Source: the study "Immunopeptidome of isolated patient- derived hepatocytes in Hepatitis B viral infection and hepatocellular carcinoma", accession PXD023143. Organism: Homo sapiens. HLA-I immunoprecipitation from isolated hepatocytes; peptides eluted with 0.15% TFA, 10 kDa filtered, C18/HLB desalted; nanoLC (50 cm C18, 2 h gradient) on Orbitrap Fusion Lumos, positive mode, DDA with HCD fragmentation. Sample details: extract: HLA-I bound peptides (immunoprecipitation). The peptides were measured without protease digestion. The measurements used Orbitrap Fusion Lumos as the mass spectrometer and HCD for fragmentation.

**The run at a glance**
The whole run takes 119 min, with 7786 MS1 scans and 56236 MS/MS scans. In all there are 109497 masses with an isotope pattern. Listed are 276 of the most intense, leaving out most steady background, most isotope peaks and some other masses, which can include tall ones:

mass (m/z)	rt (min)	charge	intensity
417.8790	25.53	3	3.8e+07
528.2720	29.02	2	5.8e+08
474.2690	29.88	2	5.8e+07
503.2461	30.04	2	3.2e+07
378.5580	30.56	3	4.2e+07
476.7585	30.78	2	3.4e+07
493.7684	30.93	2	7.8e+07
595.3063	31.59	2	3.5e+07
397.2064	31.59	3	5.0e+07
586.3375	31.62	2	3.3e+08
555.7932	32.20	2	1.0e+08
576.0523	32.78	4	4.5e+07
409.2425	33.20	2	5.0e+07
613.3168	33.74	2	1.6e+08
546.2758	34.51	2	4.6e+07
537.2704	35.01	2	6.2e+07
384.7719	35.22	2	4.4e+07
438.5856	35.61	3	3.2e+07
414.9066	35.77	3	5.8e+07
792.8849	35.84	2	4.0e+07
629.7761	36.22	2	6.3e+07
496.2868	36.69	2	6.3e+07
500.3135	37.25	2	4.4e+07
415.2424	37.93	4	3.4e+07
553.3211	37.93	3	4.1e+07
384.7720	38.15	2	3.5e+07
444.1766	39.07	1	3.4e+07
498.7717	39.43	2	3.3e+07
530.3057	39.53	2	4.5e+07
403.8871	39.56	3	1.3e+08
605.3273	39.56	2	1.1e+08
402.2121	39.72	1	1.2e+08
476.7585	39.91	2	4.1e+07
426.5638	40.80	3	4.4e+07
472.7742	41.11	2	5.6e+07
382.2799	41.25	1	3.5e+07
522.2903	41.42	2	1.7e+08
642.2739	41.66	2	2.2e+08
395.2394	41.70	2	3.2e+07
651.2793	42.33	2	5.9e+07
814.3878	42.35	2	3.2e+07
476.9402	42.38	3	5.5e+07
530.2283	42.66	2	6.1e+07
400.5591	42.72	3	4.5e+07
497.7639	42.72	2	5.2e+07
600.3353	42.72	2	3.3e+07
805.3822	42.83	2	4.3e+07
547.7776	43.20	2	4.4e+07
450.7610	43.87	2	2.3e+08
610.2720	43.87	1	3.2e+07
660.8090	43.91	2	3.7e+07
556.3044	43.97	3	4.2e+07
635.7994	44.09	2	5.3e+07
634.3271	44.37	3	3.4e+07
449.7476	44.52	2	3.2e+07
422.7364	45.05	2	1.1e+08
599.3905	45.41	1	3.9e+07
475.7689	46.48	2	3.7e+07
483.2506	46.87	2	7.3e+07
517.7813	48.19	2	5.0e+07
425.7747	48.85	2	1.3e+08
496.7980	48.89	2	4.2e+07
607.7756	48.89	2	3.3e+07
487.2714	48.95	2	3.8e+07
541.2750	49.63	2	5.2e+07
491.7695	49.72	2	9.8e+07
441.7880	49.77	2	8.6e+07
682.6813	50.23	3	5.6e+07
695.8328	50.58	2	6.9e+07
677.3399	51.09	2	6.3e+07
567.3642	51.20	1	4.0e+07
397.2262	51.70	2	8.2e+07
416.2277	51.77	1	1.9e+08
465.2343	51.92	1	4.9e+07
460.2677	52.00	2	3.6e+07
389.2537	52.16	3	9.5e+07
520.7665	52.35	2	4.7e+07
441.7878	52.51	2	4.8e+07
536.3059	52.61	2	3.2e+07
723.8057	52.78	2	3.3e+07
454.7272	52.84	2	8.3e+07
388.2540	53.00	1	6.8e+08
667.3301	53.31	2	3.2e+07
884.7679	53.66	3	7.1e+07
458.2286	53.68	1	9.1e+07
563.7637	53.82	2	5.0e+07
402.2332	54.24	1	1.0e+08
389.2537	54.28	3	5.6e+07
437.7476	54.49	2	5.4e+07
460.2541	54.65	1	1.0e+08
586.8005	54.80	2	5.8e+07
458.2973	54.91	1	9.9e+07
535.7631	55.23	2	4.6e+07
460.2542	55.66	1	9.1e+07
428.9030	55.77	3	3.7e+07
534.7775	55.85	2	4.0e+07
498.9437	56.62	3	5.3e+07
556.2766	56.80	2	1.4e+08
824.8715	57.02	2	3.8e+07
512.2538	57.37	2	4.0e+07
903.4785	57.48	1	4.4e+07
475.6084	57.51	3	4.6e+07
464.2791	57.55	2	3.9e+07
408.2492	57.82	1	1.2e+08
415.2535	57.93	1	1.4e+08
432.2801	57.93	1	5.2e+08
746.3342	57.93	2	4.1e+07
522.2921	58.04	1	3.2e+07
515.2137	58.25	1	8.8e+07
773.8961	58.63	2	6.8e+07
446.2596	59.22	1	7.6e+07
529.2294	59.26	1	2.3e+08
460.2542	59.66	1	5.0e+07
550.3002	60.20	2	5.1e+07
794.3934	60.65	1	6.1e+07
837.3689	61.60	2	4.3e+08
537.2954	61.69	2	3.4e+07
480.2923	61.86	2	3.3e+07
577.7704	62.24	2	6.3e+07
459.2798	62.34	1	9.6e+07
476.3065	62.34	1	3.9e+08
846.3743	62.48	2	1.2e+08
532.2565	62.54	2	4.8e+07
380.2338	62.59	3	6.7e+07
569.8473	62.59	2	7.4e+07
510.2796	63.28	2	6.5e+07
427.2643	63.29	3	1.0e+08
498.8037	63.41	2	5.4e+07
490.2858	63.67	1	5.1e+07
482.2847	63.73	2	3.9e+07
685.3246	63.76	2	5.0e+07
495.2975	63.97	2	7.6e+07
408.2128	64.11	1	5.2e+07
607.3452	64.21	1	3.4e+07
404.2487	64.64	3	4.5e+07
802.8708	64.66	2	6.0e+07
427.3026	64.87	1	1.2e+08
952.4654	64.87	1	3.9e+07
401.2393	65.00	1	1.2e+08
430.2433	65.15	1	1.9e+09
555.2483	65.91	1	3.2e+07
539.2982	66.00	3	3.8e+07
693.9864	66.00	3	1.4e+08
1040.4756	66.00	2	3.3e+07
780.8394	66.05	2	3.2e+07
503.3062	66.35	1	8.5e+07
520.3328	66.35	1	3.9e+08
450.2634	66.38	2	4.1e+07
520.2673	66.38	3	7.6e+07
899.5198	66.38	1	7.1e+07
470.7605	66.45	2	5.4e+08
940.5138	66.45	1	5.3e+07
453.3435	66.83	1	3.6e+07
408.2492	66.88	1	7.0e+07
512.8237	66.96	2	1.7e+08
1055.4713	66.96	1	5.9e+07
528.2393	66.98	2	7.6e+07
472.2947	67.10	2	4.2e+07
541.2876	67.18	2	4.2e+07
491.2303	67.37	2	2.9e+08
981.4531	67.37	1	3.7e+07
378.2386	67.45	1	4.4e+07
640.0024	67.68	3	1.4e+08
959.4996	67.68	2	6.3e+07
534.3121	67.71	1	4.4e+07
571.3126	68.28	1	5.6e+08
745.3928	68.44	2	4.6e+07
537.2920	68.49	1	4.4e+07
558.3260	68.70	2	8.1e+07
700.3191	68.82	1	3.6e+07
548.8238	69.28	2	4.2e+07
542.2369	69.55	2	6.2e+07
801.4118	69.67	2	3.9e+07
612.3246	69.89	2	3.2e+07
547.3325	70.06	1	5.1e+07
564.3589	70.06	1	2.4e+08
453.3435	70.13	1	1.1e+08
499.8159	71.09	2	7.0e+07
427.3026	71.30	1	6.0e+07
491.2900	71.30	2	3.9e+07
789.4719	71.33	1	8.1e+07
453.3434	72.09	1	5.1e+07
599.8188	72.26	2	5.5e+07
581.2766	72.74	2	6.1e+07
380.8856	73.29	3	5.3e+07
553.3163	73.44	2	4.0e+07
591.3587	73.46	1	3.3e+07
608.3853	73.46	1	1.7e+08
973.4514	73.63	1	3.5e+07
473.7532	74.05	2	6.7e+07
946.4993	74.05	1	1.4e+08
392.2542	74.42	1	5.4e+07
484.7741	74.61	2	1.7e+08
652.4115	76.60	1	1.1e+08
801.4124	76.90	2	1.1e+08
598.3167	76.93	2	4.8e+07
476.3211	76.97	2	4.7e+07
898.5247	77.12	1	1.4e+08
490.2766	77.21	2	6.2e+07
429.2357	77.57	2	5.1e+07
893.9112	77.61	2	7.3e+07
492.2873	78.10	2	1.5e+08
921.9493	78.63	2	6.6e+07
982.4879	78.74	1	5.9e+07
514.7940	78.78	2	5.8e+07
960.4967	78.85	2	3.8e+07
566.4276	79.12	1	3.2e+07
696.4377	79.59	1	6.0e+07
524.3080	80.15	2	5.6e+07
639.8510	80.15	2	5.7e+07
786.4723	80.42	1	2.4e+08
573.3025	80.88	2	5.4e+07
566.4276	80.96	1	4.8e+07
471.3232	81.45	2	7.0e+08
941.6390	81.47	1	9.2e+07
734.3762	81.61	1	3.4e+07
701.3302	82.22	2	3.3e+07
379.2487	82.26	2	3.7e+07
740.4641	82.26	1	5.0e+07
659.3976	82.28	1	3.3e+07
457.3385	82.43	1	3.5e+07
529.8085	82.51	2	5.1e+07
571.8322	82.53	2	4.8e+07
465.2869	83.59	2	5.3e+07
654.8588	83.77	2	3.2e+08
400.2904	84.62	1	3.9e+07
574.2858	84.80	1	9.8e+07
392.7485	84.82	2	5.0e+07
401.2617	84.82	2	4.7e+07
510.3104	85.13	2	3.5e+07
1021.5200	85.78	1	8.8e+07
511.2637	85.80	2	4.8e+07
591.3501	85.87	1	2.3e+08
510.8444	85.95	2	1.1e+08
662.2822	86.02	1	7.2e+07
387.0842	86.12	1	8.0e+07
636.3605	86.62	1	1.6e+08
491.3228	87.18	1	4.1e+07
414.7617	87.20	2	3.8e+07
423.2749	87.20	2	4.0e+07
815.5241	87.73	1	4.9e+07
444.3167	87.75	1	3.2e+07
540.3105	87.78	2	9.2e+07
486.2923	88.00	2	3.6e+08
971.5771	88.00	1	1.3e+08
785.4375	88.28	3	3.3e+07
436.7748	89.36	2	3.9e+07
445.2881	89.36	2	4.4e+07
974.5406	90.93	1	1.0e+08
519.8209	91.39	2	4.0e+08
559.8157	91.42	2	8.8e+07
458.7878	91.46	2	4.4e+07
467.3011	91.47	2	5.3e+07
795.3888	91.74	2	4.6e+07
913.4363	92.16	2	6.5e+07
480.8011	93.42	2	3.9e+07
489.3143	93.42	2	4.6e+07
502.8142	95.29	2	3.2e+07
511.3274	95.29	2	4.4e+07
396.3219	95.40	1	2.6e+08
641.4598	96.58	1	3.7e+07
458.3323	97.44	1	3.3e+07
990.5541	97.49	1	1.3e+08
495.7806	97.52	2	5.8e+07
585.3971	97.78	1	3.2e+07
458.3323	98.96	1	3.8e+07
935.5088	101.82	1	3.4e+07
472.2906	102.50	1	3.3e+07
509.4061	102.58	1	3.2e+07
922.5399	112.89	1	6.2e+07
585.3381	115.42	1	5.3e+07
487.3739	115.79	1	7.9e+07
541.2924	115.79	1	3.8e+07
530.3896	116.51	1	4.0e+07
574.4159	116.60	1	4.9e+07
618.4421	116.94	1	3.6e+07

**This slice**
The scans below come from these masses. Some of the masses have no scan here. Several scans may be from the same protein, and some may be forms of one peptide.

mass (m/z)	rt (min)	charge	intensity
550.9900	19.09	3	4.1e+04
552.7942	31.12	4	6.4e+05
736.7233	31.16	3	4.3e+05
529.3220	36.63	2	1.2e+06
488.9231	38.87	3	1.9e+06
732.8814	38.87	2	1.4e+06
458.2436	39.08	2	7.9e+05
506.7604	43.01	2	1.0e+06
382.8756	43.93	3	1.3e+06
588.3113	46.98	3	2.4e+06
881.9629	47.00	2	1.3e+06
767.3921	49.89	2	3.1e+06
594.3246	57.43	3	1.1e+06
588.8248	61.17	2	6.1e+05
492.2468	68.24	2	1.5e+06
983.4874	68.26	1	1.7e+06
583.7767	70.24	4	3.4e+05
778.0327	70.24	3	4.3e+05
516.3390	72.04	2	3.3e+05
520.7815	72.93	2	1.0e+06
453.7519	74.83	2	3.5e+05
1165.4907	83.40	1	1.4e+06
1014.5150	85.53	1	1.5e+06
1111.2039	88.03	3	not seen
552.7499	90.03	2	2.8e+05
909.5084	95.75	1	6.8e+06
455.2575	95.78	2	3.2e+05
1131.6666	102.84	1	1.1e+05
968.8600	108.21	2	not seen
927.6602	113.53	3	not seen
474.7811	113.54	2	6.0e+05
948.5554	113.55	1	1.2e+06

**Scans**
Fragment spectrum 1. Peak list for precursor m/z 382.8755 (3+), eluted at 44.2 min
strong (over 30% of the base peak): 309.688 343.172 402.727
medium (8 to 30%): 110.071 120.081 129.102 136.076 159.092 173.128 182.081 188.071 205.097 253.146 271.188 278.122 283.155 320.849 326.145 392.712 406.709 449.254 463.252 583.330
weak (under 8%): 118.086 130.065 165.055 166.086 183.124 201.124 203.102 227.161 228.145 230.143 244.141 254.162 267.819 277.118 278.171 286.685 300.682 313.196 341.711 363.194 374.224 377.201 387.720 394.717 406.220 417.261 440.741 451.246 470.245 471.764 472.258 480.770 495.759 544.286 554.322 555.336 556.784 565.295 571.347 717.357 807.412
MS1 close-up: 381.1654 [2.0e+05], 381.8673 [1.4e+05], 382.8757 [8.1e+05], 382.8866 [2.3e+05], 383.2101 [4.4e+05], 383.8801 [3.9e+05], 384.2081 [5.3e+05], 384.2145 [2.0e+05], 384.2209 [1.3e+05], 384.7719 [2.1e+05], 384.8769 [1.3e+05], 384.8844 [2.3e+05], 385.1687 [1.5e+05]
Proposed sequence: RADSRRSLW
Conf.: very strong
From: T-cell surface glycoprotein CD4 (CD4, P01730)
Peak labels: 159.09 Imm-W, 205.10 y1, 228.15 b2, 326.15 b3-NH3, 343.17 b3, 363.19 b6-NH3++, 377.20 precursor-NH3+++, 402.73 y6++, 406.22 b7-H2O++, 406.71 b7-NH3++, 463.25 b8-NH3++, 471.76 b8++, 495.76 y8++, 544.29 y4-NH3

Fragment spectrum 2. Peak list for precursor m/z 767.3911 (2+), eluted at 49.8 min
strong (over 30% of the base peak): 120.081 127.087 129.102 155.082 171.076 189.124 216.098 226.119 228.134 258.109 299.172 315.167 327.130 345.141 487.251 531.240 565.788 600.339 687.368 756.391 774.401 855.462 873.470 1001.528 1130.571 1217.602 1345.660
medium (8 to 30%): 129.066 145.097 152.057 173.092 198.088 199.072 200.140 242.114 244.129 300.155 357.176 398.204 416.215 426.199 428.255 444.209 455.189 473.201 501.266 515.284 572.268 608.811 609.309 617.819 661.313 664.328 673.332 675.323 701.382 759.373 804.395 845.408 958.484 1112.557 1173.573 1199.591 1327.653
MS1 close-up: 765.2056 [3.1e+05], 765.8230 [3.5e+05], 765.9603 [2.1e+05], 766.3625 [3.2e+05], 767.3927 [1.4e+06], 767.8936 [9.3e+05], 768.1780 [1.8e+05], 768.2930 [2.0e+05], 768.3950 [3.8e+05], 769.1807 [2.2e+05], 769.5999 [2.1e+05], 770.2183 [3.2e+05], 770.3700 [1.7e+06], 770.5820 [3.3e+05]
Proposed sequence: TAKDALSSVQESQVA
Conf.: very strong
From: Apolipoprotein C-III (APOC3, P02656)
Peak labels: 145.10 a2, 155.08 b2-H2O, 173.09 b2, 189.12 y2, 198.09 int SQ-H2O, 200.14 int AK, 216.10 int SQ, 228.13 int VQ, 244.13 int KD, 258.11 int QE, 299.17 y3-H2O, 300.16 y3-NH3, 315.17 int AKD, 327.13 int QES-H2O, 345.14 int QES, 357.18 int VQE, 398.20 b4-H2O, 416.22 b4, 444.21 int SVQE, 473.20 int QESQ, 487.25 b5, 501.27 b10++, 565.79 b11++, 600.34 b6, 609.31 b12++, 661.31 y6, 664.33 b13-H2O++, 673.33 b13++, 687.37 b7, 756.39 b8-H2O, 774.40 b8, 855.46 b9-H2O, 873.47 b9, 1001.53 b10, 1112.56 b11-H2O, 1130.57 b11, 1199.59 b12-H2O, 1217.60 b12, 1327.65 b13-H2O, 1345.66 b13

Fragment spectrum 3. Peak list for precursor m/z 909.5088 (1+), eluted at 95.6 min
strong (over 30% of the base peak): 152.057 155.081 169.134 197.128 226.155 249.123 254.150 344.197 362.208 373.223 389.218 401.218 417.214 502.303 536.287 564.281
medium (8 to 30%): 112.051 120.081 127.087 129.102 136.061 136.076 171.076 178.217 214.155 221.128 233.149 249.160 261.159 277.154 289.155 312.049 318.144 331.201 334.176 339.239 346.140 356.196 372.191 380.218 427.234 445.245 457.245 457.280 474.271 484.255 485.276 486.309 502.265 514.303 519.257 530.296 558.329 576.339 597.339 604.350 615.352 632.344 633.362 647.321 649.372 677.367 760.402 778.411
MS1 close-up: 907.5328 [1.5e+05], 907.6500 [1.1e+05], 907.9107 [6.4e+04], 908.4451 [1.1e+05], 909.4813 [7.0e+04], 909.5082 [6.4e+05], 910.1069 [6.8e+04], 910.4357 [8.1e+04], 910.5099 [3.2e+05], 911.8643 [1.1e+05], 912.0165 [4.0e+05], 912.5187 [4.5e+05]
Proposed sequence: IYGPVFTL
Conf.: very strong
From: Cytochrome P450 2C19 (CYP2C19, P33261)
Peak labels: 120.08 Imm-F, 136.08 Imm-Y, 233.15 y2, 249.16 a2, 277.15 b2, 334.18 b3, 362.21 y3-H2O, 380.22 y3, 502.30 a5, 530.30 b5, 558.33 y5-H2O, 576.34 y5, 615.35 y6-H2O, 633.36 y6, 649.37 a6, 677.37 b6, 760.40 b7-H2O, 778.41 b7

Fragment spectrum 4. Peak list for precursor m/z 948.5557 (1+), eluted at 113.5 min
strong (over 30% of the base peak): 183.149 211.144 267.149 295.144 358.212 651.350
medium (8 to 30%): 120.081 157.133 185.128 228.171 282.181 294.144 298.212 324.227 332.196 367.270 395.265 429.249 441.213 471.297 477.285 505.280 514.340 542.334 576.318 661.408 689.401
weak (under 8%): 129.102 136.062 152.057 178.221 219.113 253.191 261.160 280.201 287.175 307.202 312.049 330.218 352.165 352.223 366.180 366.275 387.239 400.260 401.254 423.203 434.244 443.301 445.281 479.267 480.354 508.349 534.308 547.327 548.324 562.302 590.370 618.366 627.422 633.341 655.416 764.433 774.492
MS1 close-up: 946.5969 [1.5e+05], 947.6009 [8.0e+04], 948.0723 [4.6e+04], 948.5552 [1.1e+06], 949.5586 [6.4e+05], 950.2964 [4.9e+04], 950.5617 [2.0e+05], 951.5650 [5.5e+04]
Proposed sequence: ALLPIFFGA
Conf.: very strong
From: Signal peptide peptidase (HM13, Q8TCT9)
Peak labels: 120.08 Imm-F, 157.13 a2, 185.13 b2, 294.14 y3, 298.21 b3, 324.23 int LLP, 352.17 int FFG, 358.21 int PIF, 367.27 a4, 395.27 b4, 423.20 y4-H2O, 441.21 y4, 471.30 int LPIF, 480.35 a5, 505.28 int PIFF, 508.35 b5, 562.30 int PIFFG, 627.42 a6, 651.35 y6, 655.42 b6, 764.43 y7

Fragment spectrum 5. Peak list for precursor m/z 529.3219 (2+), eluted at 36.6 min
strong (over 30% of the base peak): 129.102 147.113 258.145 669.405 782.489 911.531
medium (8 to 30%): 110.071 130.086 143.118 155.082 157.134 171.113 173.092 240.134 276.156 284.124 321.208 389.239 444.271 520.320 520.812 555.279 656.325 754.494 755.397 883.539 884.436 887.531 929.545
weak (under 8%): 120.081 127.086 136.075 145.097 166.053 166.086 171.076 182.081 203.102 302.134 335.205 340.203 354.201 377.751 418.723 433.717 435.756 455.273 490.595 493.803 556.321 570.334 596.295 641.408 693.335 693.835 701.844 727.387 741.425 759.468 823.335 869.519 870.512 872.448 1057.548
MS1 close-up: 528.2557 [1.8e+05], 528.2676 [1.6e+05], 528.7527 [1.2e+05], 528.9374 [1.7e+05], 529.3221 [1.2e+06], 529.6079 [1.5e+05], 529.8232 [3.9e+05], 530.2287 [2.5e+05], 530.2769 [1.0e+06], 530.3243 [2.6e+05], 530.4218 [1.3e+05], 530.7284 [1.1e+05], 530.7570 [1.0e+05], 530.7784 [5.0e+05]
Proposed sequence: AVQRTLLEK
Conf.: very strong
From: CD99 antigen (CD99, P14209)
Peak labels: 129.10 y1-H2O, 130.09 y1-NH3, 143.12 a2, 147.11 y1, 171.11 b2, 258.15 y2-H2O, 276.16 y2, 335.21 b6++, 389.24 y3, 435.76 y7-NH3++, 444.27 y7++, 455.27 b4, 493.80 y8++, 520.32 precursor-H2O++, 520.81 precursor-NH3++, 556.32 b5, 641.41 a6, 669.41 b6, 754.49 a7, 759.47 y6, 782.49 b7, 869.52 y7-H2O, 870.51 y7-NH3, 883.54 a8, 887.53 y7, 911.53 b8

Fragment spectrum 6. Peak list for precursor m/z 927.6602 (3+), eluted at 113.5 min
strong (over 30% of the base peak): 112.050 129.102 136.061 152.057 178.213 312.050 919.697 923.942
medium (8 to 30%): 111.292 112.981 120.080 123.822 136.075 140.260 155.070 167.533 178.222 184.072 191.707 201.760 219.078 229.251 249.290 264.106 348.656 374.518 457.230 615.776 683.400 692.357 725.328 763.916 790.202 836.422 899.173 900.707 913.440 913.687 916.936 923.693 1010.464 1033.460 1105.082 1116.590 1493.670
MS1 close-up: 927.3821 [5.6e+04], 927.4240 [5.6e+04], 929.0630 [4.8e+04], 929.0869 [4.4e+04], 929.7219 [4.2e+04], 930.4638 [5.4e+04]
Proposed sequence: no peptide assigned

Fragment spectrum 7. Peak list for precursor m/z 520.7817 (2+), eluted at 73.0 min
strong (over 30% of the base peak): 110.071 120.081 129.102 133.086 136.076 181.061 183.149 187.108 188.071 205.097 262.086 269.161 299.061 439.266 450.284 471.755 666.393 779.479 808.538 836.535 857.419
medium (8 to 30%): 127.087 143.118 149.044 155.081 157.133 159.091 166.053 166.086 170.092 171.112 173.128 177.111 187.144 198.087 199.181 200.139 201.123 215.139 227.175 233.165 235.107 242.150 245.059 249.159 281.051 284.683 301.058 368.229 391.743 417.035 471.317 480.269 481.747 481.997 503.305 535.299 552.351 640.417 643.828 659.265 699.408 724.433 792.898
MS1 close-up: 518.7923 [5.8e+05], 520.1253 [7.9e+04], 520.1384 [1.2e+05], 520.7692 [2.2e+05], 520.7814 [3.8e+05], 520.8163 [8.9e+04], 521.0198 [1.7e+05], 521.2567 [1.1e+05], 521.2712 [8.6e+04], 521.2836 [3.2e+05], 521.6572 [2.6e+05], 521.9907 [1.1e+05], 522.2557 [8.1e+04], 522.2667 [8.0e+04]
Proposed sequence: NM(ox)LNLAVHL
Conf.: very strong
From: Integrator complex subunit 5 (INTS5, Q6P9B9)
Peak labels: 110.07 Imm-H, 198.09 b2-CH4SO, 245.06 b2-NH3, 262.09 b2, 269.16 y2, 368.23 y3, 439.27 y4, 552.35 y5, 666.39 y6, 779.48 y7

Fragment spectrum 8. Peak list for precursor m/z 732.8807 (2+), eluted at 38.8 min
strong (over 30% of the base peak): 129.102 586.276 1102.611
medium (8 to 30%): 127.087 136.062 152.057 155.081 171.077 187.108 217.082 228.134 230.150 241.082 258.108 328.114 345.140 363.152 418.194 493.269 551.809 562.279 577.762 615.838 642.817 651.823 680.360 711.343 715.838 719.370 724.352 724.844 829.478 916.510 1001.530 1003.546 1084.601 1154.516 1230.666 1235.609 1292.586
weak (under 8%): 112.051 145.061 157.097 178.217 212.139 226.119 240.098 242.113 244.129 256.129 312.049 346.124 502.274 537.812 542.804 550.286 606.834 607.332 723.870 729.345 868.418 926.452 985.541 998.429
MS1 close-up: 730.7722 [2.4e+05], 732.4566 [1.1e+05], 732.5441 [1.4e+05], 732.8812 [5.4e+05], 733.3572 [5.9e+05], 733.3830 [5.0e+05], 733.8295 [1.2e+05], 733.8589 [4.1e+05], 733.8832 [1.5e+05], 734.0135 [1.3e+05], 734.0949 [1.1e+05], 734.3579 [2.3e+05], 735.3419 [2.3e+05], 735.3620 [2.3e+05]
Proposed sequence: TKTAKDALSSVQES
Conf.: very strong
From: Apolipoprotein C-III (APOC3, P02656)
Peak labels: 212.14 b2-H2O, 217.08 y2-H2O, 230.15 b2, 345.14 y3-H2O, 346.12 y3-NH3, 363.15 y3, 493.27 b10-H2O++, 502.27 b10++, 542.80 b11-H2O++, 551.81 b11++, 606.83 b12-H2O++, 607.33 b12-H2O++ isotope, 615.84 b12++, 680.36 b13++, 723.87 precursor-H2O++, 829.48 b8, 916.51 b9, 1003.55 b10, 1084.60 b11-H2O, 1102.61 b11, 1230.67 b12, 1235.61 y12

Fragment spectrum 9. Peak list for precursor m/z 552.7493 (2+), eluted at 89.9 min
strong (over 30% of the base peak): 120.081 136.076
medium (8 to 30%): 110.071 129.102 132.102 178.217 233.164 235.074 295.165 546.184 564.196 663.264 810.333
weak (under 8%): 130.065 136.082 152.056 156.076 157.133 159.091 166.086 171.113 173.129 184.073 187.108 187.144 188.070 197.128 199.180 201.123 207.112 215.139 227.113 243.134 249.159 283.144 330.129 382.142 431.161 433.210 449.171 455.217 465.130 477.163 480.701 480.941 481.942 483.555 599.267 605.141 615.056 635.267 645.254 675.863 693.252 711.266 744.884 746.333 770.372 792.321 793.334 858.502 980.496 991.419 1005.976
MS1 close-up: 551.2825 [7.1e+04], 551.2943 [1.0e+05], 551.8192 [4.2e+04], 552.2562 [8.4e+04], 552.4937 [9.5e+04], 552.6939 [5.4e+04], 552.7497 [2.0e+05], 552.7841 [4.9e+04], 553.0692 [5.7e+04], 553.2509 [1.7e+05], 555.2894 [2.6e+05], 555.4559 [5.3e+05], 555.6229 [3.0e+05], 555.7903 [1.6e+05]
Proposed sequence: SM(ox)VDDVFYI
Conf.: very strong
From: Conserved oligomeric Golgi complex subunit 4 (COG4, Q9H9E3)
Peak labels: 120.08 Imm-F, 132.10 y1, 136.08 Imm-Y, 235.07 b2, 295.17 y2, 330.13 int VDD, 431.16 b4-H2O, 449.17 b4, 477.16 int M(ox)VDD, 546.18 b5-H2O, 564.20 b5, 599.27 b6-CH4SO, 635.27 a6, 645.25 b6-H2O, 663.26 b6, 746.33 b7-CH4SO, 792.32 b7-H2O, 810.33 b7

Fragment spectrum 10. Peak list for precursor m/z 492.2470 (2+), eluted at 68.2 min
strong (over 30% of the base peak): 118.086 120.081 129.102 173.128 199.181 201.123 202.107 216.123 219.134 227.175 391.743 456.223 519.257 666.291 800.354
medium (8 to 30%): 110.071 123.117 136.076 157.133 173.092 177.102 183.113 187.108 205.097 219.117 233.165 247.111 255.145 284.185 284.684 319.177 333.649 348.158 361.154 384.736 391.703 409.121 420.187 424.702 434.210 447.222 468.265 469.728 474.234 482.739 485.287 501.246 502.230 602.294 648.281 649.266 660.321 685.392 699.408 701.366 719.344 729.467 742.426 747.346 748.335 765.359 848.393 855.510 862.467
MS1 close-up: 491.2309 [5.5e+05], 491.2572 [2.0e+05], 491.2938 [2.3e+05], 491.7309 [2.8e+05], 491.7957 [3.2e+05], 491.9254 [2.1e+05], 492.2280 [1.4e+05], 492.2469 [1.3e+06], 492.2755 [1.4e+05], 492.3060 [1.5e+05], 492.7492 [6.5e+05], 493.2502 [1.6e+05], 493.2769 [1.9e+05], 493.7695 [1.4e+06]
Proposed sequence: FGTNVM(ox)VTV
Conf.: very strong
From: Signal peptide peptidase (HM13, Q8TCT9)
Peak labels: 118.09 y1, 120.08 Imm-F, 177.10 a2, 201.12 y2-H2O, 205.10 b2, 219.13 y2, 348.16 int M(ox)VT, 361.15 int NVM(ox), 420.19 b4, 501.25 b5-H2O, 502.23 b5-NH3, 519.26 b5, 602.29 b6-CH4SO, 648.28 b6-H2O, 649.27 b6-NH3, 666.29 b6, 701.37 b7-CH4SO, 747.35 b7-H2O, 748.34 b7-NH3, 765.36 b7, 848.39 b8-H2O

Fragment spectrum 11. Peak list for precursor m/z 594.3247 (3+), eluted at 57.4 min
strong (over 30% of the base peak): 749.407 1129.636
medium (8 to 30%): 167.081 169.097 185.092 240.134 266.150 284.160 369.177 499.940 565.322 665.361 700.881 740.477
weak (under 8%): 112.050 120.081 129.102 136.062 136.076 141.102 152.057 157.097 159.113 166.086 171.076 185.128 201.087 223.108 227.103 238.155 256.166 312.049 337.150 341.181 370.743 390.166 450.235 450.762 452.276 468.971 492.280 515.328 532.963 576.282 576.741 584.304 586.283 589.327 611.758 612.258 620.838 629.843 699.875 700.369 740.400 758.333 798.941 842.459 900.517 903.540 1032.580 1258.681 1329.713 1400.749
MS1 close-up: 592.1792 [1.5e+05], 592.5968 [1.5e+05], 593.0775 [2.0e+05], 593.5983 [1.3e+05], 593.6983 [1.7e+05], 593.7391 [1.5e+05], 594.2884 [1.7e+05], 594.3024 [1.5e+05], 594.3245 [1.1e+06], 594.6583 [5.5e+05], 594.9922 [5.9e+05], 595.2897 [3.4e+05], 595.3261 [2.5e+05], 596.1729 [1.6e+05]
Proposed sequence: PSVPAAEPEYPKGIRAV
Conf.: very strong
From: Adenylate kinase 2, mitochondrial (AK2, P54819)
Peak labels: 136.08 Imm-Y, 141.10 int PA-CO, 157.10 a2, 167.08 b2-H2O, 169.10 int PA, 185.09 b2, 201.09 int AE, 227.10 int EP, 240.13 int PAA, 256.17 a3, 266.15 b3-H2O, 284.16 b3, 369.18 int PAAE, 370.74 y7++, 390.17 int PEY, 452.28 y8++, 499.94 y14+++, 515.33 y5, 532.96 y15+++, 565.32 y10++, 620.84 y11-H2O++, 629.84 y11++, 665.36 y12++, 700.88 y13++, 740.40 y14-H2O++, 740.48 y7, 749.41 y14++, 798.94 y15++, 842.46 y16++, 903.54 y8, 1032.58 y9, 1129.64 y10, 1258.68 y11, 1329.71 y12, 1400.75 y13

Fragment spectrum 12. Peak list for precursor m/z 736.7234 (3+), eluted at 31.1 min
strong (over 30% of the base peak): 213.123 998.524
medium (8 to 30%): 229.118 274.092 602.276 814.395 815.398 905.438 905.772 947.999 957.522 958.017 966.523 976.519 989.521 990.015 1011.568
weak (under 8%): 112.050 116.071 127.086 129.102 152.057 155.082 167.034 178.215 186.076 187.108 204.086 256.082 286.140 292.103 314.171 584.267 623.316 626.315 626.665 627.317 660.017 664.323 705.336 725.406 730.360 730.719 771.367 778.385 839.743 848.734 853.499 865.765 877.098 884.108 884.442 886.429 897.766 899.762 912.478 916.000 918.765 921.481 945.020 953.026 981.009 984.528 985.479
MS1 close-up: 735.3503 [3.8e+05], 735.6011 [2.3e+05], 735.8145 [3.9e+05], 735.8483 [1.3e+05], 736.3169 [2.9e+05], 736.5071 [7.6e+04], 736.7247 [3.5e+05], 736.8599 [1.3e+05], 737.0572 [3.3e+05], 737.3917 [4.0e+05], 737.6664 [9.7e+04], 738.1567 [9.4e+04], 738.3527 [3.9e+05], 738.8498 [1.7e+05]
Proposed sequence: RLQQAQKGTPM(ox)KPNTQATPP
Conf.: strong
From: Intercellular adhesion molecule 1 (ICAM1, P05362)
Peak labels: 116.07 y1, 127.09 b2-NH3++, 213.12 y2, 314.17 y3, 725.41 b6, 730.72 precursor-H2O+++, 853.50 b7, 912.48 b16++, 948.00 b17++, 989.52 b18-H2O++, 990.02 b18-NH3++, 998.52 b18++, 1011.57 b9

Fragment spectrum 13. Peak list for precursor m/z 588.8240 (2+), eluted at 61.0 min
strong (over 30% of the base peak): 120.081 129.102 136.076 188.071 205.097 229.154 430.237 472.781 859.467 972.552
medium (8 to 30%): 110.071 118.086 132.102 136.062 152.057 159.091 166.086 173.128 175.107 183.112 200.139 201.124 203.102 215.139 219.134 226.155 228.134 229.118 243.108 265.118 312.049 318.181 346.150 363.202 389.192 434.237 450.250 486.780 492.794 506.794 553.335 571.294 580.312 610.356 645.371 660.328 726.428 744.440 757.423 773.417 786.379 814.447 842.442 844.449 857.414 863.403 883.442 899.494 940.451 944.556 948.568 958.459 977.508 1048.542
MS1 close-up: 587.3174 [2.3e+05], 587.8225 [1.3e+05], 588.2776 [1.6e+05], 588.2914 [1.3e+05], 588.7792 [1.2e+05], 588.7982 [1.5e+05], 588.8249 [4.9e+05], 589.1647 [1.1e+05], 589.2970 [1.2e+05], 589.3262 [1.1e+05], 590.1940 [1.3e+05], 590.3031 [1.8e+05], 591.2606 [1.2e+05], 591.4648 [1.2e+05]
Proposed sequence: KAYGPKVDIW
Conf.: very strong
From: Serine/threonine-protein kinase PAK 2 (PAK2, Q13177) (or a close relative)
Peak labels: 136.08 Imm-Y, 159.09 Imm-W, 183.11 b2-NH3, 200.14 b2, 205.10 y1, 318.18 y2, 363.20 b3, 430.24 b8++, 486.78 b9++, 553.34 int PKVDI, 580.31 precursor-NH3++, 645.37 b6, 726.43 b7-H2O, 744.44 b7, 757.42 y6, 814.45 y7, 842.44 b8-NH3, 859.47 b8, 944.56 a9, 972.55 b9, 977.51 y8, 1048.54 y9

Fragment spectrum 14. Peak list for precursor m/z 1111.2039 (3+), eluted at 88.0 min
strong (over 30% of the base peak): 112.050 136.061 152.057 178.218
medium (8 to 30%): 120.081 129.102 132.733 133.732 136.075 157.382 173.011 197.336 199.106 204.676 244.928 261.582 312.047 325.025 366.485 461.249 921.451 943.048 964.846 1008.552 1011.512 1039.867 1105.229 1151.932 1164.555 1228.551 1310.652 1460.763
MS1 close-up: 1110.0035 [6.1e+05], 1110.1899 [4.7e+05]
Proposed sequence: no peptide assigned

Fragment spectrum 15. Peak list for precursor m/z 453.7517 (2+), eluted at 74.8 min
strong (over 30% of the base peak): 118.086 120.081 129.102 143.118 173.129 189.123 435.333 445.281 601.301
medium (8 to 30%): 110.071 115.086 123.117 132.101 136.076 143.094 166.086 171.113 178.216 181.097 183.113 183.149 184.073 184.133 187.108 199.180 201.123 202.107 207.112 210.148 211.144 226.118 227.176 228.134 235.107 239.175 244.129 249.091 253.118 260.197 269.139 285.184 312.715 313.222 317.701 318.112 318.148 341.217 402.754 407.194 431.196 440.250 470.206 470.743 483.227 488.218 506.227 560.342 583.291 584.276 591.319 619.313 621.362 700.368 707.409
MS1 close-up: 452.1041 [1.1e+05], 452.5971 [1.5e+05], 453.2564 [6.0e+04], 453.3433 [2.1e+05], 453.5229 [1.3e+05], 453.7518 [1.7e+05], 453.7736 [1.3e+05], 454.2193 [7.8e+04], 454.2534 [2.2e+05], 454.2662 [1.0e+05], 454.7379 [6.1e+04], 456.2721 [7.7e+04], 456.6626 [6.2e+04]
Proposed sequence: GLM(ox)TSLVAV
Conf.: very strong
From: Conserved oligomeric Golgi complex subunit 4 (COG4, Q9H9E3)
Peak labels: 118.09 y1, 143.12 a2, 171.11 b2, 189.12 y2, 318.15 b3, 488.22 b5-H2O, 506.23 b5, 591.32 a6, 601.30 b6-H2O, 619.31 b6, 700.37 b7-H2O

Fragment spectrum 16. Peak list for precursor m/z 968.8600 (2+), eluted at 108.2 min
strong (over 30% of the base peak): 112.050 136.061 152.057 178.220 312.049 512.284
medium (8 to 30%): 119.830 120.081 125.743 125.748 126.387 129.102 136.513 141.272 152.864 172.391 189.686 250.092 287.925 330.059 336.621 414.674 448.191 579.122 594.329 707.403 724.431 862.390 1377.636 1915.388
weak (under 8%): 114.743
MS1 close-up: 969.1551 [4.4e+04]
Proposed sequence: unknown

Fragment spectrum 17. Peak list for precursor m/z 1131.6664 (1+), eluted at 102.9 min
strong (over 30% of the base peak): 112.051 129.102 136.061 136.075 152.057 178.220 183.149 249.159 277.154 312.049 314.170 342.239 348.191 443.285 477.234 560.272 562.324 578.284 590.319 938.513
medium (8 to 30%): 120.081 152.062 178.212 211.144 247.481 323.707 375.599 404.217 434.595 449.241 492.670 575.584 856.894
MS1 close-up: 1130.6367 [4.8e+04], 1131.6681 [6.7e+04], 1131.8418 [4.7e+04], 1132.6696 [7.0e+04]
Proposed sequence: YLAELVTPIL
Conf.: very strong
From: Eukaryotic translation initiation factor 4 gamma 1 (EIF4G1, Q04637)
Peak labels: 136.08 Imm-Y, 249.16 a2, 277.15 b2, 314.17 int LAE, 342.24 y3, 348.19 b3, 443.29 y4, 449.24 a4, 477.23 b4, 562.32 a5, 590.32 b5

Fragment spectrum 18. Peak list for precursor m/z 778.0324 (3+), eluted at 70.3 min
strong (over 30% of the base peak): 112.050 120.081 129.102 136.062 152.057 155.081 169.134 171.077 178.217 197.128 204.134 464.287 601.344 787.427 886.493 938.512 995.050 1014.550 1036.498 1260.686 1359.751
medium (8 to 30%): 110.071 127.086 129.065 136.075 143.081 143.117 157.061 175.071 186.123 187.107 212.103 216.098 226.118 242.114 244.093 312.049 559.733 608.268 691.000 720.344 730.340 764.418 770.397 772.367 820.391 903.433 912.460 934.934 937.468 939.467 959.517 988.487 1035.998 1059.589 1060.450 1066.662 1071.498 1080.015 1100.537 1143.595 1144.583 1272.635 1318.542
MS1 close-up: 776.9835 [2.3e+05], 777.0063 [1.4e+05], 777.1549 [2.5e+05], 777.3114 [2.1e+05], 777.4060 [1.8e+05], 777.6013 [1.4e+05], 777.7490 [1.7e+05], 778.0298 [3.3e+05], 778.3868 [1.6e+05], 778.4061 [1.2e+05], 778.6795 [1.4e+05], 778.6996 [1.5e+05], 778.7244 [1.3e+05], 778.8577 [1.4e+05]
Proposed sequence: SSSPNKESNEEEQVWHFLGK
Conf.: very strong
From: Inorganic pyrophosphatase 2, mitochondrial (PPA2, Q9H2U2)
Peak labels: 110.07 Imm-H, 120.08 Imm-F, 129.10 y1-H2O, 157.06 b2-H2O, 175.07 b2, 186.12 y2-H2O, 187.11 y2-NH3, 204.13 y2, 244.09 b3-H2O, 464.29 y4, 601.34 y5, 691.00 y17+++, 730.34 b7, 770.40 y6-NH3, 787.43 y6, 886.49 y7, 1014.55 y8, 1036.00 y17++, 1036.50 y17++ isotope, 1060.45 b10, 1143.60 y9, 1272.64 y10, 1318.54 b12

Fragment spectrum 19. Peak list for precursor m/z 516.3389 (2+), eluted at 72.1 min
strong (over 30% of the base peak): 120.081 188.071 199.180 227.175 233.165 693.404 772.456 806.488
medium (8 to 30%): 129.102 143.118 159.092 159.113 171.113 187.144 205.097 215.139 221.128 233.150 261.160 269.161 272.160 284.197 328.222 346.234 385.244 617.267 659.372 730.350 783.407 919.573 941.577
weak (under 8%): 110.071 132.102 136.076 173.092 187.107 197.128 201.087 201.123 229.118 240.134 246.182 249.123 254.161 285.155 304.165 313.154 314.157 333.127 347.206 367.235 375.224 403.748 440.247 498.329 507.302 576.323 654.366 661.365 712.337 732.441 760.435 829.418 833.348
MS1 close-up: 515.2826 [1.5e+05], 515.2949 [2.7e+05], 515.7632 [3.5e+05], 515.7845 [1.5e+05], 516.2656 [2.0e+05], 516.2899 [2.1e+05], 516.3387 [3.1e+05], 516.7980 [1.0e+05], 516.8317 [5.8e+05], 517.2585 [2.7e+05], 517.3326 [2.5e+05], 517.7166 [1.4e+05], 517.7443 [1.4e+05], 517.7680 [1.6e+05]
Proposed sequence: no peptide assigned

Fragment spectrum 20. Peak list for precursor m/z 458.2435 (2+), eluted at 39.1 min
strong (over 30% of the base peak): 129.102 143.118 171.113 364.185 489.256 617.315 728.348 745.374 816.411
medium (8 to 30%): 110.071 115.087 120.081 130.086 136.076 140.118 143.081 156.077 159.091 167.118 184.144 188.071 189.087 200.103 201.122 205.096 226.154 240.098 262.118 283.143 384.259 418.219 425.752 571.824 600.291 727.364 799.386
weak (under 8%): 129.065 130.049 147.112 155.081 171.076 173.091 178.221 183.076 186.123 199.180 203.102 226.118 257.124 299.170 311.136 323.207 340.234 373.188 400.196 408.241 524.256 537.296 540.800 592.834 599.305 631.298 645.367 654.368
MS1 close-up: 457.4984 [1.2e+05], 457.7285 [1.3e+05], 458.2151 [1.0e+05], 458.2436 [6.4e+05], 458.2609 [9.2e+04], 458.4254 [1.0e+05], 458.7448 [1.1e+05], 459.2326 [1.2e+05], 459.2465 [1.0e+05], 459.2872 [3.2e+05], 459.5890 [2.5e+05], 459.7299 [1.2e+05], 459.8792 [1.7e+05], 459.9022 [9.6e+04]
Proposed sequence: VAQQARGW
Conf.: very strong
From: Apolipoprotein C-III (APOC3, P02656)
Peak labels: 143.12 a2, 159.09 Imm-W, 171.11 b2, 200.10 int AQ, 205.10 y1, 257.12 int QQ, 262.12 y2, 299.17 b3, 373.19 y6++, 400.20 y7-NH3++, 418.22 y3, 489.26 y4, 600.29 y5-NH3, 617.32 y5, 654.37 b6, 728.35 y6-NH3, 745.37 y6, 799.39 y7-NH3, 816.41 y7

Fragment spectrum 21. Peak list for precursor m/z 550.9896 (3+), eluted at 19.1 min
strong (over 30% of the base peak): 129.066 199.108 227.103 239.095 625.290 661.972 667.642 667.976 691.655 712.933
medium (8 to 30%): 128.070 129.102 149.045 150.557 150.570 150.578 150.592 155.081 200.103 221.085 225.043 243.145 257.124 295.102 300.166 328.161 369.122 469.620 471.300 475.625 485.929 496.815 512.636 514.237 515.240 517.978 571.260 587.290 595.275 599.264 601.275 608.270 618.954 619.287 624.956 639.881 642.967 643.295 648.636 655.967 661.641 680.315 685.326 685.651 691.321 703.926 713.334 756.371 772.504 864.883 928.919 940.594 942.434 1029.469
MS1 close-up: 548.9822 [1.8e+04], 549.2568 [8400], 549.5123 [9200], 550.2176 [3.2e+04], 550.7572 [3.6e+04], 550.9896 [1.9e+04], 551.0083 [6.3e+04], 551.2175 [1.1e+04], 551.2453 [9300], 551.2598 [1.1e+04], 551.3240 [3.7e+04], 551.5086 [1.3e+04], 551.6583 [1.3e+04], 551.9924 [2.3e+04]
Proposed sequence: PEPTKSAPAPKKGSKK
Conf.: weak
From: Histone H2B type 1-D (H2BC5, P58876), if the peptide is right
Peak labels: 129.10 y1-H2O, 199.11 a2, 227.10 b2, 475.63 y14+++, 703.93 y14-H2O++, 712.93 y14++, 772.50 y7, 940.59 y9

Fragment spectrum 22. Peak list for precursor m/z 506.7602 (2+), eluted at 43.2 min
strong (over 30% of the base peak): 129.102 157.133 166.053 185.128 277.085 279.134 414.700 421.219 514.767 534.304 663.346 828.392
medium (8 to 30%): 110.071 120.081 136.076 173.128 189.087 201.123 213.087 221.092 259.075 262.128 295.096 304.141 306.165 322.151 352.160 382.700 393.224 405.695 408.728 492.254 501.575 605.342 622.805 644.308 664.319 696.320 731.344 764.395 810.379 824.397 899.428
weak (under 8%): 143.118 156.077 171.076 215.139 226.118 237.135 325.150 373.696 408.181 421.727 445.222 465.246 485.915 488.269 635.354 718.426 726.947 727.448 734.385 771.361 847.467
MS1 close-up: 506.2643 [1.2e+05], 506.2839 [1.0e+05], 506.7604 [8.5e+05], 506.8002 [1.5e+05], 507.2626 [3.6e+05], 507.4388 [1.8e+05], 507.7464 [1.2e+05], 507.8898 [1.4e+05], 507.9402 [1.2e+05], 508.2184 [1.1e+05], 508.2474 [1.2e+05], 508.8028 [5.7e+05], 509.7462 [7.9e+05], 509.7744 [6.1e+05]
Proposed sequence: IAPSHVIEM(ox)
Conf.: very strong
From: RNA-binding protein 33 (RBM33, Q96EV2)
Peak labels: 110.07 Imm-H, 157.13 a2, 166.05 y1, 185.13 b2, 237.14 int HV, 277.09 y2-H2O, 295.10 y2, 304.14 int PSH-H2O, 322.15 int PSH, 382.70 y7-CH4SO++, 405.70 y7-H2O++, 408.18 y3, 414.70 y7++, 421.22 int PSHV, 534.30 int PSHVI, 605.34 b6, 644.31 y5, 663.35 int PSHVIE, 718.43 b7, 731.34 y6, 764.40 y7-CH4SO, 810.38 y7-H2O, 828.39 y7, 847.47 b8, 899.43 y8

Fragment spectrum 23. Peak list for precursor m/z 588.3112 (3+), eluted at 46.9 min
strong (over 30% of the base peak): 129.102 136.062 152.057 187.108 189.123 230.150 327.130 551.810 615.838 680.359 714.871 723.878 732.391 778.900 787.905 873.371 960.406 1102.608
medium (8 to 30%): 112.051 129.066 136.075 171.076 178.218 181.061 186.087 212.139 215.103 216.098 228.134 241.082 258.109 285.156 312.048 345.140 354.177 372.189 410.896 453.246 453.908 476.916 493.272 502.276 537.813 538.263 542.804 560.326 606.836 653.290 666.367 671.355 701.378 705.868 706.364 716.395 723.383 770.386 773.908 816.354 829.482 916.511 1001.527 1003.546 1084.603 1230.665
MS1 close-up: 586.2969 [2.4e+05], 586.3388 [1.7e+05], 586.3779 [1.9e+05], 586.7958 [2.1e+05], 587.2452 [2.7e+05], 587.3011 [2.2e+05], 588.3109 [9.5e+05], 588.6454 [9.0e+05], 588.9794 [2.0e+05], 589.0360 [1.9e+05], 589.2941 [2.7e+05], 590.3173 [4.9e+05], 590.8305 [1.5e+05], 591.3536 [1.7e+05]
Compared with scan 2, this peptide measures about 229.14 Da heavier. Shared peaks include that scan's y2. Moved by the same mass: that scan's b5 to 716.40 (b7 here), b6 to 829.48 (b8 here), b7 to 916.51 (b9 here), b8 to 1003.55 (b10 here), b9 to 1102.61 (b11 here).
Proposed sequence: TKTAKDALSSVQESQVA
Conf.: very strong
From: Apolipoprotein C-III (APOC3, P02656)
Peak labels: 187.11 int SV, 189.12 y2, 212.14 b2-H2O, 216.10 int SQ, 228.13 int VQ, 230.15 b2, 258.11 int QE, 327.13 int QES-H2O, 345.14 int QES, 493.27 b10-H2O++, 502.28 b10++, 542.80 b11-H2O++, 551.81 b11++, 606.84 b12-H2O++, 615.84 b12++, 671.36 b13-H2O++, 680.36 b13++, 714.87 b14-H2O++, 716.40 b7, 723.88 b14++, 778.90 b15-H2O++, 787.91 b15++, 829.48 b8, 916.51 b9, 1003.55 b10, 1084.60 b11-H2O, 1102.61 b11, 1230.67 b12

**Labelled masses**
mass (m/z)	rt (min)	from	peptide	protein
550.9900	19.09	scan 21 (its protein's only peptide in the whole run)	PEPTKSAPAPKKGSKK (uncertain)	H2BC5, if the peptide is right (rests on one peptide)
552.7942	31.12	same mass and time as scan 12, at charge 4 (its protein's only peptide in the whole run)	RLQQAQKGTPM(ox)KPNTQATPP	ICAM1 (rests on one peptide)
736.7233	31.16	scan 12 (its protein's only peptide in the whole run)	RLQQAQKGTPM(ox)KPNTQATPP	ICAM1 (rests on one peptide)
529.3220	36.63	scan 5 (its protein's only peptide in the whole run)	AVQRTLLEK	CD99 (rests on one peptide)
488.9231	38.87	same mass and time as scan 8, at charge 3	TKTAKDALSSVQES	APOC3
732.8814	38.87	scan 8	TKTAKDALSSVQES	APOC3
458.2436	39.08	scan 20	VAQQARGW	APOC3
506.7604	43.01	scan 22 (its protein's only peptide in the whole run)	IAPSHVIEM(ox)	RBM33 (rests on one peptide)
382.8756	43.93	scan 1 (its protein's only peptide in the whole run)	RADSRRSLW	CD4 (rests on one peptide)
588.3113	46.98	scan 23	TKTAKDALSSVQESQVA	APOC3
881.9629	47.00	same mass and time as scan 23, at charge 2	TKTAKDALSSVQESQVA	APOC3
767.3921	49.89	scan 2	TAKDALSSVQESQVA	APOC3
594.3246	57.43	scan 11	PSVPAAEPEYPKGIRAV	AK2
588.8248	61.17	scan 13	KAYGPKVDIW	PAK2 (or a close relative)
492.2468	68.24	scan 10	FGTNVM(ox)VTV	HM13
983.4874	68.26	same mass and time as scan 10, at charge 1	FGTNVM(ox)VTV	HM13
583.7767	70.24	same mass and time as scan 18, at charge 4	SSSPNKESNEEEQVWHFLGK	PPA2
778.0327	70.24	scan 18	SSSPNKESNEEEQVWHFLGK	PPA2
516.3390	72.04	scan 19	unknown	-
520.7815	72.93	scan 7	NM(ox)LNLAVHL	INTS5
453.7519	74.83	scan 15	GLM(ox)TSLVAV	COG4
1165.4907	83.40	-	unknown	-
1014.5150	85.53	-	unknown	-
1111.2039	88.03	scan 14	unknown	-
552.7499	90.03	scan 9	SM(ox)VDDVFYI	COG4
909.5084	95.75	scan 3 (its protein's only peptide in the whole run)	IYGPVFTL	CYP2C19 (rests on one peptide)
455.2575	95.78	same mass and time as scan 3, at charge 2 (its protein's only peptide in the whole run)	IYGPVFTL	CYP2C19 (rests on one peptide)
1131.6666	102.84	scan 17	YLAELVTPIL	EIF4G1
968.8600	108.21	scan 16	unknown	-
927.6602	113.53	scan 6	unknown	-
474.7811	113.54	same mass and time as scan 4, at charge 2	ALLPIFFGA	HM13
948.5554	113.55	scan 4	ALLPIFFGA	HM13

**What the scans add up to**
- Scans 2, 8, 20 and 23: 4 peptides of Apolipoprotein C-III (APOC3, P02656). These scans cover residues 40-62 of its 99 residues.
- Scans 4 and 10: 2 peptides of Signal peptide peptidase (HM13, Q8TCT9). These scans cover residues 43-51 and 224-232 of its 377 residues.
- Scans 9 and 15: 2 peptides of Conserved oligomeric Golgi complex subunit 4 (COG4, Q9H9E3). These scans cover residues 449-457 and 677-685 of its 785 residues.